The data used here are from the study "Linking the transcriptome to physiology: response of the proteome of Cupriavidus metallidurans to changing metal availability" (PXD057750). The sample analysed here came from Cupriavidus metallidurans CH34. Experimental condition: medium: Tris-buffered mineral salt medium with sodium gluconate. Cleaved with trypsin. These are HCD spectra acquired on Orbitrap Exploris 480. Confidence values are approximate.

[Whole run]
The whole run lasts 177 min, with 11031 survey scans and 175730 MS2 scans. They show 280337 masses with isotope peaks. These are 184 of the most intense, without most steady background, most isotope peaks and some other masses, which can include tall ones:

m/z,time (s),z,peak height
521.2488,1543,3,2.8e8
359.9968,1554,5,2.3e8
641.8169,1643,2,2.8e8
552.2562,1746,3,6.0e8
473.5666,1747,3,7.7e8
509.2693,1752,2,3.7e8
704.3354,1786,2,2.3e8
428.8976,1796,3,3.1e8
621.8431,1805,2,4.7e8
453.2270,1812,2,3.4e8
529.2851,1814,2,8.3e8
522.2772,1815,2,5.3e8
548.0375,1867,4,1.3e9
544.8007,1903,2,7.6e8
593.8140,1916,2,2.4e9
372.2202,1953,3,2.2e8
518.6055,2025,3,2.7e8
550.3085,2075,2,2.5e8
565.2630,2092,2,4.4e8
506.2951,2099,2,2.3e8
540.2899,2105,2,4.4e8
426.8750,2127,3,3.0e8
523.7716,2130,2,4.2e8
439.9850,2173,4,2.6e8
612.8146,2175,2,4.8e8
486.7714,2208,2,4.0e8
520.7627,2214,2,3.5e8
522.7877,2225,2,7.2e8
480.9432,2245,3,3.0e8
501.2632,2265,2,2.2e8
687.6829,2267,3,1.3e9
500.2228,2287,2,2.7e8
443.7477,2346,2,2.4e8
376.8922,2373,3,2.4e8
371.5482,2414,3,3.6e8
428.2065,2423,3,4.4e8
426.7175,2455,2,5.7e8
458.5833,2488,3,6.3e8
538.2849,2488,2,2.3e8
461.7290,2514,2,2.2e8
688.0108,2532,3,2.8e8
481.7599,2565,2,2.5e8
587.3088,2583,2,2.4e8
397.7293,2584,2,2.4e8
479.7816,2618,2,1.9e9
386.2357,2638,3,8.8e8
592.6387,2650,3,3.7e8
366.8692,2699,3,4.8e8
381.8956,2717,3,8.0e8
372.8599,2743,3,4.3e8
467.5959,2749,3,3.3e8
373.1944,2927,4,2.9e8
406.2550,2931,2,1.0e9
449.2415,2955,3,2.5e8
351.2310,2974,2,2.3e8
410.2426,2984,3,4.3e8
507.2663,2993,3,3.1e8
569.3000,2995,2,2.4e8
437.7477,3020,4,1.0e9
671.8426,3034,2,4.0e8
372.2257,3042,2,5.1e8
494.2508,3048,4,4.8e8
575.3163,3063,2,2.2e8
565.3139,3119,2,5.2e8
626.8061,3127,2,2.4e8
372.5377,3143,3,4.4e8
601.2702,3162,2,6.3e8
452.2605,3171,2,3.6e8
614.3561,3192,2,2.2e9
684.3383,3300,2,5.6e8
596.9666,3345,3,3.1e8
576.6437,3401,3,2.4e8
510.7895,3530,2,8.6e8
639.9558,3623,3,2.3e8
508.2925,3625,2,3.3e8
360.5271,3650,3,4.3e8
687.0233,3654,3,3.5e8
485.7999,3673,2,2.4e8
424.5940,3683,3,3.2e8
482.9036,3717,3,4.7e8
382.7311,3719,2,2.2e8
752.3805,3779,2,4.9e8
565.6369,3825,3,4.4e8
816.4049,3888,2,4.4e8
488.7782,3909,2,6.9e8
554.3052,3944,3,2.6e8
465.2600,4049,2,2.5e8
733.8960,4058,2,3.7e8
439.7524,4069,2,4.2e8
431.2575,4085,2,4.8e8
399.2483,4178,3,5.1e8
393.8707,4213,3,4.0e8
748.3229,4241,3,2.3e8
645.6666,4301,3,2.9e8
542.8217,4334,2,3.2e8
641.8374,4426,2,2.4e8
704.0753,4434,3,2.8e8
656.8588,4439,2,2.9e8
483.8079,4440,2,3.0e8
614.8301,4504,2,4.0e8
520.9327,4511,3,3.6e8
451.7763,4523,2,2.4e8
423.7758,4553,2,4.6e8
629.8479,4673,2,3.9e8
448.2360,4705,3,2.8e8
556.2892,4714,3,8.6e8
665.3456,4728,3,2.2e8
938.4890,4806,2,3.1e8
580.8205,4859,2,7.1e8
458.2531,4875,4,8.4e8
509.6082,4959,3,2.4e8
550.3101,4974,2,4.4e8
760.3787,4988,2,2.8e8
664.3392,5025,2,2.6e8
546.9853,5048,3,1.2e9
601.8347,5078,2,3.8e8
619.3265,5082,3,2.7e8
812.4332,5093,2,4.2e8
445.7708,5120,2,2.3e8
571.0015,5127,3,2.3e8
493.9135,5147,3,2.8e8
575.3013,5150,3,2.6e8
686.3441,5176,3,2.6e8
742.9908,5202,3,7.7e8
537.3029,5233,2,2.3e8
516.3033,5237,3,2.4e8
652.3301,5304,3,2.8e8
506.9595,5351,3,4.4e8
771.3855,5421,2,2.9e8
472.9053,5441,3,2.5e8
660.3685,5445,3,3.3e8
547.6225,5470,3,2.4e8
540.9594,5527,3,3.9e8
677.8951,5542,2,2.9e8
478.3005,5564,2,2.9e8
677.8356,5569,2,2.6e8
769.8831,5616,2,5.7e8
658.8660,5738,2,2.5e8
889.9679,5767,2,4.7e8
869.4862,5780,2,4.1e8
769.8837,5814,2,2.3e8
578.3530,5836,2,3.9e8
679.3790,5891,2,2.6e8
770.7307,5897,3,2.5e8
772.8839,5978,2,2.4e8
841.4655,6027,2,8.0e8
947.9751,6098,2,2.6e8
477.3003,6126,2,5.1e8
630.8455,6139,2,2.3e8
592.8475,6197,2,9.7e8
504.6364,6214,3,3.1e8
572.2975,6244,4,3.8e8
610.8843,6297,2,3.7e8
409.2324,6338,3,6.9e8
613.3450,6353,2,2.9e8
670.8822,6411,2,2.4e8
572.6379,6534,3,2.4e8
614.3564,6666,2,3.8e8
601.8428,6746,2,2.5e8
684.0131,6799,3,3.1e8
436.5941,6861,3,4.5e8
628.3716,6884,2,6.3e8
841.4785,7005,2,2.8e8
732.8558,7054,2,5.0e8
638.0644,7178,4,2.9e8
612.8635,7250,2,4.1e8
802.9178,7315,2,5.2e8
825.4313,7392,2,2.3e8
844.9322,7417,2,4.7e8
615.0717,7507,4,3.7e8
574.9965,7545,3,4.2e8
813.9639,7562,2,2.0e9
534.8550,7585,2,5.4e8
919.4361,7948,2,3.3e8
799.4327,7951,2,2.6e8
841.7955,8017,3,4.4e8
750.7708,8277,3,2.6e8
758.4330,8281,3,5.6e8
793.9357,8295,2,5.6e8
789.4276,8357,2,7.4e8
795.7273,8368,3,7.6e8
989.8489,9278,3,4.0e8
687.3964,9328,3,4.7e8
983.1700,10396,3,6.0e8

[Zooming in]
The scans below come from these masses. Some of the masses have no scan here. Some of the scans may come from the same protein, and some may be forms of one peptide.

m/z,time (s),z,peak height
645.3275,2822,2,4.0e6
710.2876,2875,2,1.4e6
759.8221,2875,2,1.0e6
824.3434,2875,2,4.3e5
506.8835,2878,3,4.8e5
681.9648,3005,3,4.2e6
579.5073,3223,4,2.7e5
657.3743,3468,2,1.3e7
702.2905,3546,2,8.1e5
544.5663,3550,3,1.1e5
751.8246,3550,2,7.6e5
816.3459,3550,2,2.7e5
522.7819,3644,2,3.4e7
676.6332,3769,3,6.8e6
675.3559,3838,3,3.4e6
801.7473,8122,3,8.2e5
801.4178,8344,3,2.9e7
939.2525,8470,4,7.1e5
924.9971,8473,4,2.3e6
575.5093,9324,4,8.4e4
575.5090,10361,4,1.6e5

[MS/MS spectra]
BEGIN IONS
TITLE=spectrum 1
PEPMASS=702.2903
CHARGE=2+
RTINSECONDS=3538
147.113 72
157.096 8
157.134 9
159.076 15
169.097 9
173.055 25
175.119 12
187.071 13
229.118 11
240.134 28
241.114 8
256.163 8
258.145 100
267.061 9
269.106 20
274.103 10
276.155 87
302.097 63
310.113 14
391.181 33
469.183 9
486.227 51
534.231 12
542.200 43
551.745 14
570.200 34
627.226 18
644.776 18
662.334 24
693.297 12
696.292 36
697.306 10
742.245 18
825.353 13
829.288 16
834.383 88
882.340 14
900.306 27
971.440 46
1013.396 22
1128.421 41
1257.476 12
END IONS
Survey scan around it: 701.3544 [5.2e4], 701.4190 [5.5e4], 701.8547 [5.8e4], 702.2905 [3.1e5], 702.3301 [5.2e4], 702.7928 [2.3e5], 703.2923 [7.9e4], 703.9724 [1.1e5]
Putative peptide: DGEMHGDSALDEK
Confidence: 99%
Annotated peaks: 147.113 y1 | 159.076 int. SA | 173.055 b2 | 187.071 int. GE | 229.118 int. LD | 258.145 y2-18 | 269.106 int. MH | 274.103 a3 | 276.155 y2 | 302.097 b3 | 310.113 int. HGD | 391.181 y3 | 486.227 y9^2 | 542.200 a5 | 551.745 y10^2 | 570.200 b5 | 644.776 y12^2 | 662.334 y6 | 742.245 b7 | 834.383 y8 | 900.306 b9 | 971.440 y9 | 1013.396 b10 | 1128.421 b11 | 1257.476 b12

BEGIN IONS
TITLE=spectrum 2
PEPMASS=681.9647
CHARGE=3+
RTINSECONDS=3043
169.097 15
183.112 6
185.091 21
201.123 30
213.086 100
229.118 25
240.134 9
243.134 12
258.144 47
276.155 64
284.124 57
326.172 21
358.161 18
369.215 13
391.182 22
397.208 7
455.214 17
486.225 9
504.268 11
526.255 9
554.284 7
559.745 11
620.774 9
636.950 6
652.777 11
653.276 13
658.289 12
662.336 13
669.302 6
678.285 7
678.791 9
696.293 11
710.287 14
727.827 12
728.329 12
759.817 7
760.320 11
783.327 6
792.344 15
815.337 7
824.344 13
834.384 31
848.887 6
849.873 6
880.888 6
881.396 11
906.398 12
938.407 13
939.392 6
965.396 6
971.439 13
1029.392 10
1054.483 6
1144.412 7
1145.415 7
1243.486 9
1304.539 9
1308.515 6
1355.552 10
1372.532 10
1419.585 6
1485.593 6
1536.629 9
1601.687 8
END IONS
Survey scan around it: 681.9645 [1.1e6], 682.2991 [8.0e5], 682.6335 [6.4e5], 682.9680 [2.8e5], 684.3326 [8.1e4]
Against scan 1, this peptide measures about 640.31 Da heavier. Shared peaks include scan 1's y2, y3, y6, y8, y9 and y9^2.
Putative peptide: APDLEVDGEM(ox)HGDSALDEK
Confidence: 99%
Annotated peaks: 169.097 b2 | 185.091 int. PD-28 | 201.123 int. DL-28 | 213.086 int. PD | 229.118 int. DL | 243.134 int. LE | 258.144 y2-18 | 276.155 y2 | 284.124 b3 | 326.172 int. PDL | 358.161 int. DLE | 369.215 a4 | 391.182 y3 | 397.208 b4 | 455.214 int. PDLE | 486.225 y9^2 | 504.268 y4 | 526.255 b5 | 554.284 int. PDLEV | 559.745 y10^2 | 620.774 y12-64^2 | 652.777 y12^2 | 653.276 y12^2 13C | 658.289 y18^3 | 662.336 y6 | 678.285 y13-64^2 | 678.791 y13-64^2 13C | 710.287 y13^2 | 727.827 y14-64^2 | 728.329 y14-64^2 13C | 759.817 y14^2 | 760.320 y14^2 13C | 792.344 y15-64^2 | 815.337 y15-18^2 | 824.344 y15^2 | 834.384 y8 | 848.887 y16-64^2 | 880.888 y16^2 | 881.396 y16^2 13C | 906.398 y17-64^2 | 938.407 y17^2 | 971.439 y9 | 1054.483 y10-64 | 1304.539 y12 | 1419.585 y13

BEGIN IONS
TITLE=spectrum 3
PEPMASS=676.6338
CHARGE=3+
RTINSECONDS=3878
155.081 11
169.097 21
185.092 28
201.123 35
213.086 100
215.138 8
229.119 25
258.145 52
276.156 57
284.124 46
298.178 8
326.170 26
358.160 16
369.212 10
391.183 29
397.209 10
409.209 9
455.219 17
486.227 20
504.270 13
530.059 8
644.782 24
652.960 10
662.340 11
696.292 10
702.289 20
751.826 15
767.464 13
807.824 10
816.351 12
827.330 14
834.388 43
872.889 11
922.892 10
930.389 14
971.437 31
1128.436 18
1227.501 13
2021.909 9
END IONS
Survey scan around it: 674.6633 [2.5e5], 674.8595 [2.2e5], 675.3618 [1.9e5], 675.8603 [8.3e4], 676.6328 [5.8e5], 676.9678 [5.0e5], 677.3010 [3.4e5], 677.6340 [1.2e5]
Relative to scan 2, the neutral mass is about 15.99 Da lighter. Recurring here: scan 2's b4, y2, y3, y4, y6, y8, y9 and y9^2. Shifted by that mass, divided by the ion's charge: scan 2's y12^2 to 644.782, y13^2 to 702.289, y14^2 to 751.826, y15^2 to 816.351, y16^2 to 872.889.
Putative peptide: APDLEVDGEMHGDSALDEK
Confidence: 99%
Annotated peaks: 169.097 b2 | 185.092 int. PD-28 | 201.123 int. DL-28 | 213.086 int. PD | 229.119 int. DL | 258.145 y2-18 | 276.156 y2 | 284.124 b3 | 326.170 int. PDL | 358.160 int. DLE | 369.212 a4 | 391.183 y3 | 397.209 b4 | 486.227 y9^2 | 504.270 y4 | 644.782 y12^2 | 652.960 y18^3 | 662.340 y6 | 702.289 y13^2 | 751.826 y14^2 | 807.824 y15-17^2 | 816.351 y15^2 | 834.388 y8 | 872.889 y16^2 | 971.437 y9

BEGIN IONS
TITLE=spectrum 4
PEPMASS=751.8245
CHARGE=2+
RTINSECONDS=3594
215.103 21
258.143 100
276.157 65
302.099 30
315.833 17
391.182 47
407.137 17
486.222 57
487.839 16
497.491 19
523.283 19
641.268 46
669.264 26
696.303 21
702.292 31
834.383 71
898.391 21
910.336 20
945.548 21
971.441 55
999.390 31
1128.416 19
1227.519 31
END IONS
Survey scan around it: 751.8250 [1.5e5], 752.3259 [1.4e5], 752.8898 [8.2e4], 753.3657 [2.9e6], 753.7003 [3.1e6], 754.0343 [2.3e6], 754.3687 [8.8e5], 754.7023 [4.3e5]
Relative to scan 1, this peptide measures about 99.07 Da heavier. Recurring here: that scan's y2, y3, y8, y9 and y9^2. Shifted by that mass: that scan's b5 to 669.264 (b6 here), b9 to 999.390 (b10 here).
Putative peptide: VDGEMHGDSALDEK
Confidence: 99%
Annotated peaks: 215.103 b2 | 258.143 y2-18 | 276.157 y2 | 302.099 int. DGE | 391.182 y3 | 486.222 y9^2 | 641.268 a6 | 669.264 b6 | 702.292 y13^2 | 834.383 y8 | 910.336 b9-18 | 971.441 y9 | 999.390 b10

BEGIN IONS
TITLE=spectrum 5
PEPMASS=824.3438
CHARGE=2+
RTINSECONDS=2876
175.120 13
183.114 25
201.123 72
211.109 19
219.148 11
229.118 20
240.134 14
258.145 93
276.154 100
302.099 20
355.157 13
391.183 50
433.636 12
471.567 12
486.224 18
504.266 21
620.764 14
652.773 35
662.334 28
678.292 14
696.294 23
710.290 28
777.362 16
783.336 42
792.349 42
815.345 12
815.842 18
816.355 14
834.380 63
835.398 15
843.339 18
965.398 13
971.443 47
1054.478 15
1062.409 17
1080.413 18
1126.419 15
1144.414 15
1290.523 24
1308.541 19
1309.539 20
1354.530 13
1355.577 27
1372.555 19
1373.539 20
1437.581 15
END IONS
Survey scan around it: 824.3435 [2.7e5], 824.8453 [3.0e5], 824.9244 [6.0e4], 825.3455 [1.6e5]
Compared with scan 2, this peptide measures about 396.20 Da lighter. Shared peaks include scan 2's y3, y4, y6, y8, y9, y9^2, y12^2 and y13^2.
Putative peptide: EVDGEM(ox)HGDSALDEK
Confidence: 99%
Annotated peaks: 201.123 a2 | 211.109 b2-18 | 229.118 b2 | 258.145 y2-18 | 276.154 y2 | 302.099 int. DGE | 391.183 y3 | 486.224 y9^2 | 504.266 y4 | 652.773 y12^2 | 662.334 y6 | 678.292 y13-64^2 | 710.290 y13^2 | 777.362 y7 | 792.349 precursor-64^2 | 815.345 precursor-18^2 | 815.842 precursor-17^2 | 834.380 y8 | 971.443 y9 | 1054.478 y10-64 | 1126.419 b11-18 | 1144.414 b11 | 1308.541 b13-64 | 1309.539 b13-64 13C | 1354.530 b13-18 | 1355.577 y13-64 | 1437.581 b14-64

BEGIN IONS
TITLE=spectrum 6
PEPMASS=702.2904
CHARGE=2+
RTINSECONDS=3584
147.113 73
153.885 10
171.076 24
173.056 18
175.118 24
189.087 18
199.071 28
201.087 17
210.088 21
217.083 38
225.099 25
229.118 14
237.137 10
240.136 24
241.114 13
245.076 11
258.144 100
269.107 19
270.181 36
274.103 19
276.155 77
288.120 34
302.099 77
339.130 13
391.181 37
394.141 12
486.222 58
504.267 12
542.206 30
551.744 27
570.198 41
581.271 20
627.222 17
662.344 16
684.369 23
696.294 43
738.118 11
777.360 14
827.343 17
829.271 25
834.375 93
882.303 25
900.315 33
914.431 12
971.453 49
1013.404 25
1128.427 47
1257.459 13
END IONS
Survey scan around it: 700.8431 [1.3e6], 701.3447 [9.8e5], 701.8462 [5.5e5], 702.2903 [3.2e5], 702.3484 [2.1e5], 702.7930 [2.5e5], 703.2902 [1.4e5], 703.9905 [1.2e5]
Same precursor as scan 1. The peaks in common include scan 1's y1, y2, y3, y6, y8, y9, y9^2 and y10^2.
Putative peptide: DGEMHGDSALDEK
Confidence: 99%
Annotated peaks: 147.113 y1 | 173.056 b2 | 217.083 int. DE-28 | 229.118 int. LD | 241.114 int. MH-28 | 245.076 int. DE | 258.144 y2-18 | 269.107 int. MH | 274.103 a3 | 276.155 y2 | 302.099 b3 | 391.181 y3 | 486.222 y9^2 | 504.267 y4 | 542.206 a5 | 551.744 y10^2 | 570.198 b5 | 627.222 b6 | 662.344 y6 | 777.360 y7 | 829.271 b8 | 834.375 y8 | 882.303 b9-18 | 900.315 b9 | 971.453 y9 | 1013.404 b10 | 1128.427 b11 | 1257.459 b12

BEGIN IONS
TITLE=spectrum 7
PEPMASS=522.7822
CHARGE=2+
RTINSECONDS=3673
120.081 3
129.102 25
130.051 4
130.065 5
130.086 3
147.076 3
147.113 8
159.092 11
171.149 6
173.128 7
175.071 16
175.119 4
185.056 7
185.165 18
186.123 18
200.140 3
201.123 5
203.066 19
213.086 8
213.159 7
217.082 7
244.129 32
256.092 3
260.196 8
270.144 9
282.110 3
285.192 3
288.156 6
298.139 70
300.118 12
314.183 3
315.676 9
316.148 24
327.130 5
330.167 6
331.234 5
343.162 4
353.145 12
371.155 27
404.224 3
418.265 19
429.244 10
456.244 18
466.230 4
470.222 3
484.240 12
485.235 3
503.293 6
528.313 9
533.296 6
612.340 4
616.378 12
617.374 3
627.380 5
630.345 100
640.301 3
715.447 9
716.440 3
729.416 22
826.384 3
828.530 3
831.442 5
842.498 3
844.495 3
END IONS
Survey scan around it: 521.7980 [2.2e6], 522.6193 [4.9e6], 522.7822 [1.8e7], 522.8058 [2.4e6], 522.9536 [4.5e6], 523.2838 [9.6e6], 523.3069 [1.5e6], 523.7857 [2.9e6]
Putative peptide: DSLVPDSALK
Confidence: 99%
Annotated peaks: 129.102 y1-18 | 130.086 y1-17 | 147.113 y1 | 173.128 int. SL-28 | 175.071 a2 | 185.056 b2-18 | 185.165 int. LV-28 | 201.123 int. SL | 203.066 b2 | 213.086 int. PD | 213.159 int. LV | 260.196 y2 | 282.110 int. PDS-18 | 288.156 a3 | 298.139 b3-18 | 300.118 int. PDS | 315.676 y6^2 | 316.148 b3 | 331.234 y3 | 371.155 int. PDSA | 418.265 y4 | 484.240 int. PDSAL | 533.296 y5 | 612.340 y6-18 | 630.345 y6 | 729.416 y7 | 842.498 y8
Probable second peptide in the scan: TDIVIVSAAR, 2+, precursor 522.81. Ions: 175.119 y1 | 217.082 b2 | 330.167 b3 | 404.224 y4 | 503.293 y5 | 616.378 y6 | 715.447 y7 | 828.530 y8

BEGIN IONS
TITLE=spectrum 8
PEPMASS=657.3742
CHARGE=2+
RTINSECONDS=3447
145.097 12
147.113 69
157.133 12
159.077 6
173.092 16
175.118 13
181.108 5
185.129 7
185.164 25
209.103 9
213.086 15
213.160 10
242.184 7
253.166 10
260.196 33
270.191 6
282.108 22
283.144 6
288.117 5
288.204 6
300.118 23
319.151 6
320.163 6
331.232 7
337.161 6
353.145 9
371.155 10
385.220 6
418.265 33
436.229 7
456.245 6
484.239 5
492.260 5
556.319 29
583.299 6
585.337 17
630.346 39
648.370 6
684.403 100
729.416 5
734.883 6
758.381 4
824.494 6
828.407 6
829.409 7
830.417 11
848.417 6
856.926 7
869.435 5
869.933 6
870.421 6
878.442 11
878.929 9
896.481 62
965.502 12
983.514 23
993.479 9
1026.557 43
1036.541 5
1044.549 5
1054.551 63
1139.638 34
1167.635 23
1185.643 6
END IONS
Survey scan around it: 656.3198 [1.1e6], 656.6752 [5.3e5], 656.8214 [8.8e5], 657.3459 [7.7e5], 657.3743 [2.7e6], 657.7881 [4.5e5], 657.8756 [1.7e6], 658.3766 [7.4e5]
Compared with scan 7, this peptide measures about 269.18 Da heavier. Recurring here: scan 7's y1, y2, y3, y4, y6 and y7. Moved by the same mass: scan 7's b3 to 585.337 (b5 here).
Putative peptide: LRDSLVPDSALK
Confidence: 99%
Annotated peaks: 147.113 y1 | 157.133 int. AL-28 | 159.077 int. SA | 185.129 int. AL | 185.164 int. LV-28 | 213.086 int. PD | 213.160 int. LV | 242.184 y2-18 | 253.166 b2-17 | 260.196 y2 | 270.191 b2 | 282.108 int. PDS-18 | 300.118 int. PDS | 331.232 y3 | 371.155 int. PDSA | 385.220 b3 | 418.265 y4 | 484.239 int. PDSAL | 492.260 b9^2 | 585.337 b5 | 630.346 y6 | 648.370 precursor-18^2 | 684.403 b6 | 729.416 y7 | 824.494 y8-18 | 896.481 b8 | 965.502 b9-18 | 983.514 b9 | 1026.557 a10 | 1036.541 b10-18 | 1044.549 y10 | 1054.551 b10 | 1139.638 a11 | 1167.635 b11

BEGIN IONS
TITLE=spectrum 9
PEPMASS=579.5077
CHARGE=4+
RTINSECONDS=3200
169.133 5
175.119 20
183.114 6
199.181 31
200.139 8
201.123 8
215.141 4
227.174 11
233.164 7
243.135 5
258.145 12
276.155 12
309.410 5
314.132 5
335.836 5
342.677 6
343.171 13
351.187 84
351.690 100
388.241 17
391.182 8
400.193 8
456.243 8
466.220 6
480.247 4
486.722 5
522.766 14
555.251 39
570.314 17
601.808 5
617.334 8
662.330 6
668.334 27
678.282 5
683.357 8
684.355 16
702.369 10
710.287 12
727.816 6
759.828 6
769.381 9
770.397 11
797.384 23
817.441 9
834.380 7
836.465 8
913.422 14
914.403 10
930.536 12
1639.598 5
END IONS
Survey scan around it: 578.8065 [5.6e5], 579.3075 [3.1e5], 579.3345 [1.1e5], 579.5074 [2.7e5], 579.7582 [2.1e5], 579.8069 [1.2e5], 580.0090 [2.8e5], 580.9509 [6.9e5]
Against scan 2, this peptide measures about 271.13 Da heavier. Shared peaks include scan 2's y2, y3, y6, y8, y13^2 and y14^2. Shifted by that mass: scan 2's b3 to 555.251 (b5 here), b4 to 668.334 (b6 here), b5 to 797.384 (b7 here).
Putative peptide: DRAPDLEVDGEM(ox)HGDSALDEK
Confidence: 90%
Annotated peaks: 258.145 y2-18 | 276.155 y2 | 343.171 b3 | 391.182 y3 | 555.251 b5 | 662.330 y6 | 668.334 b6 | 710.287 y13^2 | 759.828 y14^2 | 769.381 a7 | 797.384 b7 | 834.380 y8

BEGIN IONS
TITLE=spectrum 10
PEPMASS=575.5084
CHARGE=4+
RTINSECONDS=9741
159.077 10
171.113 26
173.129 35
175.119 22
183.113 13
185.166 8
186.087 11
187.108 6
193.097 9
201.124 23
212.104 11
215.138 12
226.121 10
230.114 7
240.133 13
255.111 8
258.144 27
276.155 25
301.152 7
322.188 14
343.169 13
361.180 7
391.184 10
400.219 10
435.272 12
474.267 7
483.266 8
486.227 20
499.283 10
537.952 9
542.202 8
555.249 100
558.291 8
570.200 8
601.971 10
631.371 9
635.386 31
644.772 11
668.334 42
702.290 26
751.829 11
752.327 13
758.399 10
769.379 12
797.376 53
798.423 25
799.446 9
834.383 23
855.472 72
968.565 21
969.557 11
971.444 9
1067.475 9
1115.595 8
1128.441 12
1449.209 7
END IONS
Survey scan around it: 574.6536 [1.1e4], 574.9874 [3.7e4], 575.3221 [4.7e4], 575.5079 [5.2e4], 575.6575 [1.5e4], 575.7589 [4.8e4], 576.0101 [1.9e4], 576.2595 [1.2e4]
Compared with scan 9, the neutral mass is about 16.00 Da lighter. The peaks in common include that scan's b3, b5, b6, b7, y2, y3 and y8. Moved by the same mass, divided by the ion's charge: scan 9's y13^2 to 702.290, y14^2 to 751.829.
Putative peptide: DRAPDLEVDGEMHGDSALDEK
Confidence: 99%
Annotated peaks: 159.077 int. SA | 212.104 b4-17^2 | 255.111 b2-17 | 258.144 y2-18 | 276.155 y2 | 343.169 b3 | 391.184 y3 | 486.227 y9^2 | 555.249 b5 | 644.772 y12^2 | 668.334 b6 | 702.290 y13^2 | 751.829 y14^2 | 752.327 y14^2 13C | 769.379 a7 | 797.376 b7 | 834.383 y8 | 971.444 y9

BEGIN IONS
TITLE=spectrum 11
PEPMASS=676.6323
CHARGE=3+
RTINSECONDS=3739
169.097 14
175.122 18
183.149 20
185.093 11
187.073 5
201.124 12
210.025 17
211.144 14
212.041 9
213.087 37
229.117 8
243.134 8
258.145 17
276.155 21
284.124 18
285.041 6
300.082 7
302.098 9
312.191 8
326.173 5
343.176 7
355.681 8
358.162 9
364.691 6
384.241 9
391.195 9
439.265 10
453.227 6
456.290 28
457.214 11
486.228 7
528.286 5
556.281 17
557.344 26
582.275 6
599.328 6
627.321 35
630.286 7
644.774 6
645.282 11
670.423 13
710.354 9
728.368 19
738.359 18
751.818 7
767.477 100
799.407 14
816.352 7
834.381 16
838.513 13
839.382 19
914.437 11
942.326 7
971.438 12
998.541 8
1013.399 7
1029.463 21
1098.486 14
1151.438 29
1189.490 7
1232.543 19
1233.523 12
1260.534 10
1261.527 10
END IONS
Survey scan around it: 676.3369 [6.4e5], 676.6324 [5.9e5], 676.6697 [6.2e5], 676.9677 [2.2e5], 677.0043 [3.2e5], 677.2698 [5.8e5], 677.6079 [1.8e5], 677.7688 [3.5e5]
Same precursor as scan 3, but 2 min earlier. Shared peaks include scan 3's b3, y2, y8, y9, y9^2, y12^2, y14^2 and y15^2.
Putative peptide: APDLEVDGEMHGDSALDEK
Confidence: 90%
Annotated peaks: 169.097 b2 | 258.145 y2-18 | 276.155 y2 | 284.124 b3 | 486.228 y9^2 | 644.774 y12^2 | 751.818 y14^2 | 816.352 y15^2 | 834.381 y8 | 971.438 y9 | 1233.523 b12-18
Probable second peptide in the scan: RADNVATADDC(cam)APLTPALR, 3+, precursor 676.34. Ions: 456.290 y4 | 457.214 b4 | 556.281 b5 | 557.344 y5 | 627.321 b6 | 670.423 y6 | 728.368 b7 | 767.477 y7 | 799.407 b8 | 838.513 y8 | 914.437 b9 | 998.541 y9 | 1029.463 b10 | 1189.490 b11 | 1260.534 b12

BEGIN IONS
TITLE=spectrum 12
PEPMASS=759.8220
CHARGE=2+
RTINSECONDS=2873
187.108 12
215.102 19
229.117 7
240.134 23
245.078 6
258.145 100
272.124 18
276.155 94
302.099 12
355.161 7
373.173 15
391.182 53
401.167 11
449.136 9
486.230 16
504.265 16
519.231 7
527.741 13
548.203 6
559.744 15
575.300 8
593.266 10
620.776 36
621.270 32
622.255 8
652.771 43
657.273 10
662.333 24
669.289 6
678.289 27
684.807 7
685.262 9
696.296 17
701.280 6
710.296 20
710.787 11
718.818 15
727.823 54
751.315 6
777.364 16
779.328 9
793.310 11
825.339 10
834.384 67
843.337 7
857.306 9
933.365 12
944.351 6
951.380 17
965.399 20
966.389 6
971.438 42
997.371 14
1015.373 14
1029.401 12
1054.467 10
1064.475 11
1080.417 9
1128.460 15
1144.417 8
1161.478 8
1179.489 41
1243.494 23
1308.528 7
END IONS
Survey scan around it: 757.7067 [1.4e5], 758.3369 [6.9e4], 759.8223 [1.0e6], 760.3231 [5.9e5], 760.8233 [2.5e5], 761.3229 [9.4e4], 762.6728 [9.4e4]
Against scan 4, the neutral mass is about 16.00 Da heavier. Shared peaks include that scan's b2, y2, y3, y8, y9 and y9^2. Shifted by that mass, divided by the ion's charge: that scan's b6 to 685.262, b10 to 1015.373, y13^2 to 710.296.
Putative peptide: VDGEM(ox)HGDSALDEK
Confidence: 99%
Annotated peaks: 187.108 a2 | 215.102 b2 | 229.117 int. LD | 245.078 int. DE | 258.145 y2-18 | 272.124 b3 | 276.155 y2 | 302.099 int. DGE | 373.173 y3-18 | 391.182 y3 | 401.167 b4 | 449.136 int. DGEM(ox) | 486.230 y9^2 | 504.265 y4 | 527.741 y10-64^2 | 548.203 b5 | 559.744 y10^2 | 575.300 y5 | 620.776 y12-64^2 | 622.255 b12^2 | 652.771 y12^2 | 662.333 y6 | 678.289 y13-64^2 | 685.262 b6 | 701.280 y13-18^2 | 710.296 y13^2 | 727.823 precursor-64^2 | 751.315 precursor-17^2 | 777.364 y7 | 793.310 b8-64 | 834.384 y8 | 857.306 b8 | 944.351 b9 | 951.380 b10-64 | 971.438 y9 | 997.371 b10-18 | 1015.373 b10 | 1128.460 b11 | 1179.489 b12-64 | 1243.494 b12 | 1308.528 b13-64

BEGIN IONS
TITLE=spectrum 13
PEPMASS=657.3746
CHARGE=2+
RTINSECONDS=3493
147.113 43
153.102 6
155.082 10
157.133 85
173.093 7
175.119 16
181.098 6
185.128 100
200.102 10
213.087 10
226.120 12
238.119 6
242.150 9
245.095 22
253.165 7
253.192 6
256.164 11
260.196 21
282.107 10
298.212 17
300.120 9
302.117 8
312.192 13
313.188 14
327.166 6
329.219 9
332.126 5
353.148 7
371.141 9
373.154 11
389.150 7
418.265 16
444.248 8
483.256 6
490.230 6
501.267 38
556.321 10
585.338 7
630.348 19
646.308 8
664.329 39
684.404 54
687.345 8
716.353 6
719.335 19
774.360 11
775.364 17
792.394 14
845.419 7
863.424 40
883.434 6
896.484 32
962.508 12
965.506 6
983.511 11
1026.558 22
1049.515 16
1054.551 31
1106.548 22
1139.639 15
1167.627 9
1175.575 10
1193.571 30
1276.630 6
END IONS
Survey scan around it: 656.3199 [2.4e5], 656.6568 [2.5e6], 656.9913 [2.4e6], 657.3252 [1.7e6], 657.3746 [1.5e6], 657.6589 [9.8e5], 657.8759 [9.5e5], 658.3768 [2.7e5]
The same precursor as scan 8. Shared peaks include scan 8's b8, b9, b10, b11, y1, y2, y4 and y6.
Putative peptide: LRDSLVPDSALK
Confidence: 99%
Annotated peaks: 147.113 y1 | 253.165 b2-17 | 260.196 y2 | 282.107 int. PDS-18 | 300.120 int. PDS | 418.265 y4 | 483.256 b9-18^2 | 585.338 b5 | 630.348 y6 | 684.404 b6 | 896.484 b8 | 965.506 b9-18 | 983.511 b9 | 1026.558 a10 | 1054.551 b10 | 1139.639 a11 | 1167.627 b11

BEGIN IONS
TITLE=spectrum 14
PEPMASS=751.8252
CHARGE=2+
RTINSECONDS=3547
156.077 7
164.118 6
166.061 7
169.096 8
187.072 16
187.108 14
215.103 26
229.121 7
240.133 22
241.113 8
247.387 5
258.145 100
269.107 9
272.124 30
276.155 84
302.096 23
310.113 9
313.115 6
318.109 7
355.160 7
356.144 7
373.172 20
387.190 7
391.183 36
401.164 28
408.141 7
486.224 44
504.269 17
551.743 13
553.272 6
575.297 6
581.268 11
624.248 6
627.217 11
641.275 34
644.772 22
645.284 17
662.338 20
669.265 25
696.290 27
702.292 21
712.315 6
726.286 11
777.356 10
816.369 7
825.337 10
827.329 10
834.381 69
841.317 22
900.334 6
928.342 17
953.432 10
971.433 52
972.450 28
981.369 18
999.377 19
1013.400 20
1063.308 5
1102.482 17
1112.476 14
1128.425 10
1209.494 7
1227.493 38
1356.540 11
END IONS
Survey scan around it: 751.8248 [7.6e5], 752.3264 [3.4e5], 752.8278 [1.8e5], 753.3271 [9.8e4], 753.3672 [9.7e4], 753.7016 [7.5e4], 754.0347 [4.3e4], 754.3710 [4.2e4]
The same precursor as scan 4. Recurring here: scan 4's b6, b10, y2, y3, y8, y9, y9^2 and y13^2.
Putative peptide: VDGEMHGDSALDEK
Confidence: 99%
Annotated peaks: 187.072 int. GE | 187.108 a2 | 215.103 b2 | 241.113 int. MH-28 | 258.145 y2-18 | 269.107 int. MH | 272.124 b3 | 276.155 y2 | 302.096 int. DGE | 310.113 int. HGD | 318.109 int. GEM | 373.172 y3-18 | 387.190 int. DSAL | 391.183 y3 | 401.164 b4 | 486.224 y9^2 | 504.269 y4 | 551.743 y10^2 | 575.297 y5 | 644.772 y12^2 | 662.338 y6 | 669.265 b6 | 702.292 y13^2 | 726.286 b7 | 777.356 y7 | 816.369 y8-18 | 834.381 y8 | 841.317 b8 | 928.342 b9 | 953.432 y9-18 | 971.433 y9 | 981.369 b10-18 | 999.377 b10 | 1102.482 y10 | 1112.476 b11 | 1209.494 b12-18 | 1227.493 b12 | 1356.540 b13

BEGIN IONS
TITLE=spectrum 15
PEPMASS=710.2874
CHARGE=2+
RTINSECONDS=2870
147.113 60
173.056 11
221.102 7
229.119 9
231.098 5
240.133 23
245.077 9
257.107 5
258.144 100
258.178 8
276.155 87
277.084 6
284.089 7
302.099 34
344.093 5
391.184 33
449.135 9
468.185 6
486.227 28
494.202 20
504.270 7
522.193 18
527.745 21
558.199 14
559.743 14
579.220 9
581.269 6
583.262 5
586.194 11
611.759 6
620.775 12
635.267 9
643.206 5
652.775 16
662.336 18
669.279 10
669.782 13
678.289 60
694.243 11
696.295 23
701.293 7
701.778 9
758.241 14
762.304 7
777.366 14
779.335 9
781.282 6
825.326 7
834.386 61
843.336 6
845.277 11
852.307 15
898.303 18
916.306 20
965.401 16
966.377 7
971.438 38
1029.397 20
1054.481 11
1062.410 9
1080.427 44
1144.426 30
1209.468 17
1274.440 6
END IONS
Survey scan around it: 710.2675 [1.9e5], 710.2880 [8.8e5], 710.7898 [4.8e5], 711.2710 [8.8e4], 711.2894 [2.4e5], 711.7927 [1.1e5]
Against scan 6, the neutral mass is about 15.99 Da heavier. Shared peaks include scan 6's y2, y3, y4, y6, y7, y8, y9 and y9^2. Moved by the same mass: scan 6's b5 to 586.194, b8 to 845.277, b9 to 916.306, b10 to 1029.397, b11 to 1144.426.
Putative peptide: DGEM(ox)HGDSALDEK
Confidence: 99%
Annotated peaks: 147.113 y1 | 173.056 b2 | 229.119 int. LD | 245.077 int. DE | 258.144 y2-18 | 276.155 y2 | 277.084 int. EM(ox) | 284.089 b3-18 | 302.099 b3 | 391.184 y3 | 449.135 b4 | 486.227 y9^2 | 504.270 y4 | 522.193 b5-64 | 527.745 y10-64^2 | 558.199 a5 | 559.743 y10^2 | 579.220 b6-64 | 586.194 b5 | 620.775 y12-64^2 | 652.775 y12^2 | 662.336 y6 | 678.289 precursor-64^2 | 694.243 b7-64 | 701.293 precursor-18^2 | 701.778 precursor-17^2 | 758.241 b7 | 777.366 y7 | 834.386 y8 | 845.277 b8 | 852.307 b9-64 | 898.303 b9-18 | 916.306 b9 | 965.401 b10-64 | 971.438 y9 | 1029.397 b10 | 1054.481 y10-64 | 1080.427 b11-64 | 1144.426 b11 | 1209.468 b12-64

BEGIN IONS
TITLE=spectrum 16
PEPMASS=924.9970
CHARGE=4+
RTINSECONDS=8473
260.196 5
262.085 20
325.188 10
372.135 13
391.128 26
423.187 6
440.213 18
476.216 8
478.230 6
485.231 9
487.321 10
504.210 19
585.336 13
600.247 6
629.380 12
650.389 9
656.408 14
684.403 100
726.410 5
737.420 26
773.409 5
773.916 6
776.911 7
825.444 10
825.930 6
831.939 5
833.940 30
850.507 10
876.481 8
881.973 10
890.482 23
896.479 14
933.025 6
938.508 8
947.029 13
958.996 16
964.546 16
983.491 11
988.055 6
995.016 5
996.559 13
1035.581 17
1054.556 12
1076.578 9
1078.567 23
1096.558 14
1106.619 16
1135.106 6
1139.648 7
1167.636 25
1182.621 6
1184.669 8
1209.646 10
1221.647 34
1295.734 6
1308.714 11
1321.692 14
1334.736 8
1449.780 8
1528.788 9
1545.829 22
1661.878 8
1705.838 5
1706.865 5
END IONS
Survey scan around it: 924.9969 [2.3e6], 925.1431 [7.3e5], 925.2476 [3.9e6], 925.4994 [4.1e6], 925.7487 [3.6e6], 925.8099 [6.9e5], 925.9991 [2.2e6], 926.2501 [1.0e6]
Compared with scan 13, the neutral mass is about 2383.22 Da heavier. Shared peaks include that scan's b5, b6, b8, b10, b11 and y2.
Putative peptide: LRDSLVPDSALKGEANLLVC(cam)PNIDAANISYNLLK
Confidence: 99%
Annotated peaks: 260.196 y2 | 325.188 int. PNI | 372.135 int. C(cam)PN | 440.213 int. PNID | 478.230 int. NISY | 487.321 y4 | 585.336 b5 | 650.389 y5 | 656.408 a6 | 684.403 b6 | 737.420 y6 | 773.409 y14^2 | 773.916 y14^2 13C | 776.911 b15^2 | 833.940 b16^2 | 850.507 y7 | 881.973 b17-17^2 | 890.482 b17^2 | 896.479 b8 | 938.508 b18-17^2 | 947.029 b18^2 | 964.546 y8 | 988.055 b19-17^2 | 996.559 b19^2 | 1035.581 y9 | 1054.556 b10 | 1076.578 b20^2 | 1106.619 y10 | 1139.648 a11 | 1167.636 b11 | 1221.647 y11 | 1295.734 b12 | 1334.736 y12 | 1528.788 y14-17 | 1545.829 y14 | 1705.838 y15
Probable second peptide in the scan: M(ox)NEIIPAAPGTPDKPYFGIDIPLMR, 3+, precursor 924.81. Ions: 262.085 b2 | 391.128 b3 | 504.210 b4 | 629.380 y5 | 1321.692 y11 | 1661.878 y14

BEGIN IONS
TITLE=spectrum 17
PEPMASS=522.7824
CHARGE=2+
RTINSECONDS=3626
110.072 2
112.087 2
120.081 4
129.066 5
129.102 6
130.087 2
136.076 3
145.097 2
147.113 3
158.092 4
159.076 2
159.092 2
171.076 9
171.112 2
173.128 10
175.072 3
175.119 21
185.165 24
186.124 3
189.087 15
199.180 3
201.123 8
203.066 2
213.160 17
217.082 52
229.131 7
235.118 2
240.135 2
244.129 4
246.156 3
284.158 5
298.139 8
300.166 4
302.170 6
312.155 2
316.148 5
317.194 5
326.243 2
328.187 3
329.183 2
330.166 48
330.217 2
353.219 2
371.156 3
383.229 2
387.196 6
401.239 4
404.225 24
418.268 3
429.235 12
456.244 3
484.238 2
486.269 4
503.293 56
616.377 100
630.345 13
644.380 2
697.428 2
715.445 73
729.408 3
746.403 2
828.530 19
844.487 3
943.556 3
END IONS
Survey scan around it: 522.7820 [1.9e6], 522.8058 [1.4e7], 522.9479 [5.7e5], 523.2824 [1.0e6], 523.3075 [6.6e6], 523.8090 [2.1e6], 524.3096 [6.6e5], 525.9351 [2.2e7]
The same precursor as scan 7. Shared peaks include scan 7's b2, b3, y1, y4, y6 and y7.
Putative peptide: DSLVPDSALK
Confidence: 90%
Annotated peaks: 129.102 y1-18 | 130.087 y1-17 | 147.113 y1 | 175.072 a2 | 203.066 b2 | 298.139 b3-18 | 316.148 b3 | 401.239 y4-17 | 418.268 y4 | 630.345 y6 | 729.408 y7
Probable second peptide in the scan: TDIVIVSAAR, 2+, precursor 522.81. Ions: 175.119 y1 | 217.082 b2 | 246.156 y2 | 317.194 y3 | 330.166 b3 | 404.225 y4 | 429.235 b4 | 503.293 y5 | 616.377 y6 | 715.445 y7 | 828.530 y8 | 943.556 y9

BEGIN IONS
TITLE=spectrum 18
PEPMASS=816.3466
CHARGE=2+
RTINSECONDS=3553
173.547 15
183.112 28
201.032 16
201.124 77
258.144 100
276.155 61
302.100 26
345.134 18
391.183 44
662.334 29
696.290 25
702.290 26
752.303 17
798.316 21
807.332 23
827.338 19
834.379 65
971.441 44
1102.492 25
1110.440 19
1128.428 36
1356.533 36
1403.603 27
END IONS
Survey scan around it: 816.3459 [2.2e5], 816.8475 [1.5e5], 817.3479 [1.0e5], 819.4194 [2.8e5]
Relative to scan 5, the neutral mass is about 15.99 Da lighter. Shared peaks include that scan's y2, y3, y6, y8 and y9. Shifted by that mass, divided by the ion's charge: scan 5's b11 to 1128.428, y13^2 to 702.290.
Putative peptide: EVDGEMHGDSALDEK
Confidence: 99%
Annotated peaks: 201.124 a2 | 258.144 y2-18 | 276.155 y2 | 302.100 int. DGE | 391.183 y3 | 662.334 y6 | 702.290 y13^2 | 798.316 b7 | 807.332 precursor-18^2 | 834.379 y8 | 971.441 y9 | 1102.492 y10 | 1128.428 b11 | 1356.533 b13

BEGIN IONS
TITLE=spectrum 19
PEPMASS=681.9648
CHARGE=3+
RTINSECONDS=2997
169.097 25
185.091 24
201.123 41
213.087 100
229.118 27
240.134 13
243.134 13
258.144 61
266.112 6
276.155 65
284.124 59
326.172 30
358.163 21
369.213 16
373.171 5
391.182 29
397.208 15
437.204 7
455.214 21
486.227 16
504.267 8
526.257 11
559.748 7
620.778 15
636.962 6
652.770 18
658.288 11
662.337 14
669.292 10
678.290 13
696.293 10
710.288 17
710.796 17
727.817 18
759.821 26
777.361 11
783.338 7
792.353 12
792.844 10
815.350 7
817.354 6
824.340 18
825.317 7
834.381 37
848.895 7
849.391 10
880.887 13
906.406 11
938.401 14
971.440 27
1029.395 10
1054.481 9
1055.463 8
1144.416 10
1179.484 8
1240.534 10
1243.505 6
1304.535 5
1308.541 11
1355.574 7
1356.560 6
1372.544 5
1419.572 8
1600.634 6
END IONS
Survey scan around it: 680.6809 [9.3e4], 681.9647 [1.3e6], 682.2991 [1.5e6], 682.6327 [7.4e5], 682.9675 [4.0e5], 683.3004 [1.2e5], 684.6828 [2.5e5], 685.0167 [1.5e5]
Same precursor as scan 2. Shared peaks include that scan's y12^2, y13, y13^2, y14^2, y15^2, y16^2, y17^2 and y18^3.
Putative peptide: APDLEVDGEM(ox)HGDSALDEK
Confidence: 99%
Annotated peaks: 169.097 b2 | 185.091 int. PD-28 | 201.123 int. DL-28 | 213.087 int. PD | 229.118 int. DL | 243.134 int. LE | 258.144 y2-18 | 266.112 b3-18 | 276.155 y2 | 284.124 b3 | 326.172 int. PDL | 358.163 int. DLE | 369.213 a4 | 373.171 y3-18 | 391.182 y3 | 397.208 b4 | 455.214 int. PDLE | 486.227 y9^2 | 504.267 y4 | 526.257 b5 | 559.748 y10^2 | 620.778 y12-64^2 | 652.770 y12^2 | 658.288 y18^3 | 662.337 y6 | 678.290 y13-64^2 | 710.288 y13^2 | 759.821 y14^2 | 777.361 y7 | 815.350 y15-18^2 | 817.354 y8-17 | 824.340 y15^2 | 834.381 y8 | 880.887 y16^2 | 938.401 y17^2 | 971.440 y9 | 1054.481 y10-64 | 1304.535 y12 | 1355.574 y13-64 | 1419.572 y13

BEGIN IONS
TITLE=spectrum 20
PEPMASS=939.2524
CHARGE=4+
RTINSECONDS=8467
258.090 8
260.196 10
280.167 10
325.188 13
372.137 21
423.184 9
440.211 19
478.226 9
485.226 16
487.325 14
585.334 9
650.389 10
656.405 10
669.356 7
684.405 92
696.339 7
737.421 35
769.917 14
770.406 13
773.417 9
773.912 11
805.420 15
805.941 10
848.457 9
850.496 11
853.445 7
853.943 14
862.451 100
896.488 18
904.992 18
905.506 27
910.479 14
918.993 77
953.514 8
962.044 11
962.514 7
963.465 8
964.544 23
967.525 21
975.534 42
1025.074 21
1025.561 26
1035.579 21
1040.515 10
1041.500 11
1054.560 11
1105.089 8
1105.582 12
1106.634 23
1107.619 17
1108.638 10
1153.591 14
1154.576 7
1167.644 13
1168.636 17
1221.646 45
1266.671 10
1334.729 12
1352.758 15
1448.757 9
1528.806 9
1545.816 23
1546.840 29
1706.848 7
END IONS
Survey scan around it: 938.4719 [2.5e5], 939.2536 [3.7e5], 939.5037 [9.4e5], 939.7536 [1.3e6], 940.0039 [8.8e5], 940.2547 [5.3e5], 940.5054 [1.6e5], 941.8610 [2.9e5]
Relative to scan 16, this peptide measures about 57.02 Da heavier. Recurring here: scan 16's y7, y8, y9, y10, y11, y12, y14 and y14^2. Moved by the same mass, divided by the ion's charge: scan 16's b12 to 1352.758, b15^2 to 805.420, b16^2 to 862.451, b17^2 to 918.993, b18^2 to 975.534.
Putative peptide: LRDSLVPDSALK(cam)GEANLLVC(cam)PNIDAANISYNLLK
Confidence: 70%
Annotated peaks: 258.090 int. C(cam)P | 260.196 y2 | 325.188 int. PNI | 440.211 int. PNID | 478.226 int. NISY | 487.325 y4 | 585.334 b5 | 650.389 y5 | 656.405 a6 | 669.356 int. PDSALK(cam) | 684.405 b6 | 737.421 y6 | 769.917 b14^2 | 773.417 y14^2 | 773.912 y14^2 13C | 805.420 b15^2 | 850.496 y7 | 853.445 y15^2 | 853.943 b16-17^2 | 862.451 b16^2 | 896.488 b8 | 910.479 b17-17^2 | 918.993 b17^2 | 953.514 y26^3 | 964.544 y8 | 975.534 b18^2 | 1025.074 b19^2 | 1035.579 y9 | 1054.560 b10 | 1105.089 b20^2 | 1105.582 b20^2 13C | 1106.634 y10 | 1153.591 b21^2 | 1167.644 b11 | 1221.646 y11 | 1334.729 y12 | 1352.758 b12 | 1448.757 y13 | 1528.806 y14-17 | 1545.816 y14 | 1706.848 b16-17

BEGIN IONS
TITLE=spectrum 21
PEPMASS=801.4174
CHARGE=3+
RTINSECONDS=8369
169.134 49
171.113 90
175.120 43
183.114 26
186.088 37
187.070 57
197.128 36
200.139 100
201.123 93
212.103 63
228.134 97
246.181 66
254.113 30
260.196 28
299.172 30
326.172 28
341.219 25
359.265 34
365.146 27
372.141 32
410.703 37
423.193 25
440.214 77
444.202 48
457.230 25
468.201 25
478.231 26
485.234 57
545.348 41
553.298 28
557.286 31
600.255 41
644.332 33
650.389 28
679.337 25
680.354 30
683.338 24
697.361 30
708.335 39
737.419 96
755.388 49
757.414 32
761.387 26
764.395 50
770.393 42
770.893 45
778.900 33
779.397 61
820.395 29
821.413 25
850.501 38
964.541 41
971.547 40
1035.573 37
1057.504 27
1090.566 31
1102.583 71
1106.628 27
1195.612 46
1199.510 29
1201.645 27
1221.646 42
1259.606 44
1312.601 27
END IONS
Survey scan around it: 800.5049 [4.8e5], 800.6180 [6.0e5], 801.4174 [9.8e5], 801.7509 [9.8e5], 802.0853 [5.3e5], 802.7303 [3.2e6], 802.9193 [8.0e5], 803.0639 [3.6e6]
Relative to scan 16, the neutral mass is about 1294.73 Da lighter. Shared peaks include that scan's y2, y5, y6, y7, y8, y9, y10 and y11.
Putative peptide: GEANLLVC(cam)PNIDAANISYNLLK
Confidence: 90%
Annotated peaks: 187.070 b2 | 260.196 y2 | 468.201 b5-17 | 485.234 b5 | 650.389 y5 | 680.354 b7-17 | 737.419 y6 | 850.501 y7 | 964.541 y8 | 1035.573 y9 | 1106.628 y10 | 1221.646 y11

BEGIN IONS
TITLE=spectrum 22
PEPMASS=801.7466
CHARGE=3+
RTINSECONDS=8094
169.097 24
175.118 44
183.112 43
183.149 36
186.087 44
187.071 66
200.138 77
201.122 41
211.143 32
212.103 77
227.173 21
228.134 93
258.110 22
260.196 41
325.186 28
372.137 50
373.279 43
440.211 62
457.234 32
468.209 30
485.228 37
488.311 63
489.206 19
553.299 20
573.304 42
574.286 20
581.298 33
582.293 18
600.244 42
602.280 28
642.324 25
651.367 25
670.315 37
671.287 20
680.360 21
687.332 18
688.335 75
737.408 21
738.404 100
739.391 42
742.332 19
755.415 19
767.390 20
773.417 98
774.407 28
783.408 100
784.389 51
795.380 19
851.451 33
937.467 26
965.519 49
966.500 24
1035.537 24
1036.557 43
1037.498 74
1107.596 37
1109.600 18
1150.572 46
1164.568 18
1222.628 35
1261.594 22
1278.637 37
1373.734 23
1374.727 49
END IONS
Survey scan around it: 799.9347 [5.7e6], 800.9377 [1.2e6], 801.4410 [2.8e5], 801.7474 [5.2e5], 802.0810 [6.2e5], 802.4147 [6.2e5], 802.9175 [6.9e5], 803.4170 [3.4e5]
Compared with scan 21, this peptide measures about 0.99 Da heavier. The peaks in common include that scan's b2, b5 and y2. Shifted by that mass: scan 21's y5 to 651.367, y6 to 738.404, y8 to 965.519, y9 to 1036.557, y10 to 1107.596.
Putative peptide: GEANLLVC(cam)PNIDAANISYN(deam)LLK
Confidence: 99%
Annotated peaks: 187.071 b2 | 258.110 b3 | 260.196 y2 | 325.186 int. PNI | 373.279 y3 | 440.211 int. PNID | 468.209 b5-17 | 485.228 b5 | 488.311 y4 | 581.298 b6-17 | 651.367 y5 | 680.360 b7-17 | 738.404 y6 | 965.519 y8 | 1036.557 y9 | 1107.596 y10 | 1164.568 b11-17 | 1222.628 y11 | 1278.637 b12-18

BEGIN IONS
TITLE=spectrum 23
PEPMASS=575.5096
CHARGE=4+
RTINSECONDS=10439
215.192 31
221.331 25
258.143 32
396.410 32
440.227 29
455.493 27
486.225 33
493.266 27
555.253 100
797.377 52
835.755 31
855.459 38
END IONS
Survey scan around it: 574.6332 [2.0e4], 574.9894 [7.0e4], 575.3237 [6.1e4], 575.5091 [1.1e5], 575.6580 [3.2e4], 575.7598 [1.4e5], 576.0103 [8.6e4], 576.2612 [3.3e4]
The same precursor as scan 10, but 12 min later. The peaks in common include that scan's b5, b7 and y9^2.
Putative peptide: DRAPDLEVDGEMHGDSALDEK
Confidence: 60%
Annotated peaks: 258.143 y2-18 | 440.227 b4 | 486.225 y9^2 | 555.253 b5 | 797.377 b7

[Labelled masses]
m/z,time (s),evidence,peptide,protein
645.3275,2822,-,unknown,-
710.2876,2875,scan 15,DGEM(ox)HGDSALDEK,maeB1
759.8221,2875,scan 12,VDGEM(ox)HGDSALDEK,maeB1
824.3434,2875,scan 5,EVDGEM(ox)HGDSALDEK,maeB1
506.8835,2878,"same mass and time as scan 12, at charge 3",VDGEM(ox)HGDSALDEK,maeB1
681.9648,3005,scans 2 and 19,APDLEVDGEM(ox)HGDSALDEK,maeB1
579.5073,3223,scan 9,DRAPDLEVDGEM(ox)HGDSALDEK,maeB1
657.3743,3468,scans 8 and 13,LRDSLVPDSALK,maeB1
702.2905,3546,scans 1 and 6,DGEMHGDSALDEK,maeB1
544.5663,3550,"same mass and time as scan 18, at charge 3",EVDGEMHGDSALDEK,maeB1
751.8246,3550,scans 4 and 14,VDGEMHGDSALDEK,maeB1
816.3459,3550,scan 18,EVDGEMHGDSALDEK,maeB1
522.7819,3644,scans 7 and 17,DSLVPDSALK,maeB1
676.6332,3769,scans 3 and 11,APDLEVDGEMHGDSALDEK,maeB1
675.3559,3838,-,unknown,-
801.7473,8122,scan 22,GEANLLVC(cam)PNIDAANISYN(deam)LLK,maeB1
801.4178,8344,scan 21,GEANLLVC(cam)PNIDAANISYNLLK,maeB1
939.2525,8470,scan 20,LRDSLVPDSALK(cam)GEANLLVC(cam)PNIDAANISYNLLK (uncertain),"maeB1, if the peptide is right"
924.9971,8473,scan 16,LRDSLVPDSALKGEANLLVC(cam)PNIDAANISYNLLK,maeB1
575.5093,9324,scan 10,DRAPDLEVDGEMHGDSALDEK,maeB1
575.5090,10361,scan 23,DRAPDLEVDGEMHGDSALDEK (uncertain),"maeB1, if the peptide is right"

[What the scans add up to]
- Scans 1, 2, 3, 4, 5, 6, 7, 8, 9, 10, 11, 12, 13, 14, 15, 16, 17, 18, 19, 21 and 22: 9 peptides of Fused malic enzyme oxidoreductase phosphotransacetylase (maeB1, Q1LIV8). These scans cover residues 760-814 of its 861 residues. Scans 20 and 23 may belong here too.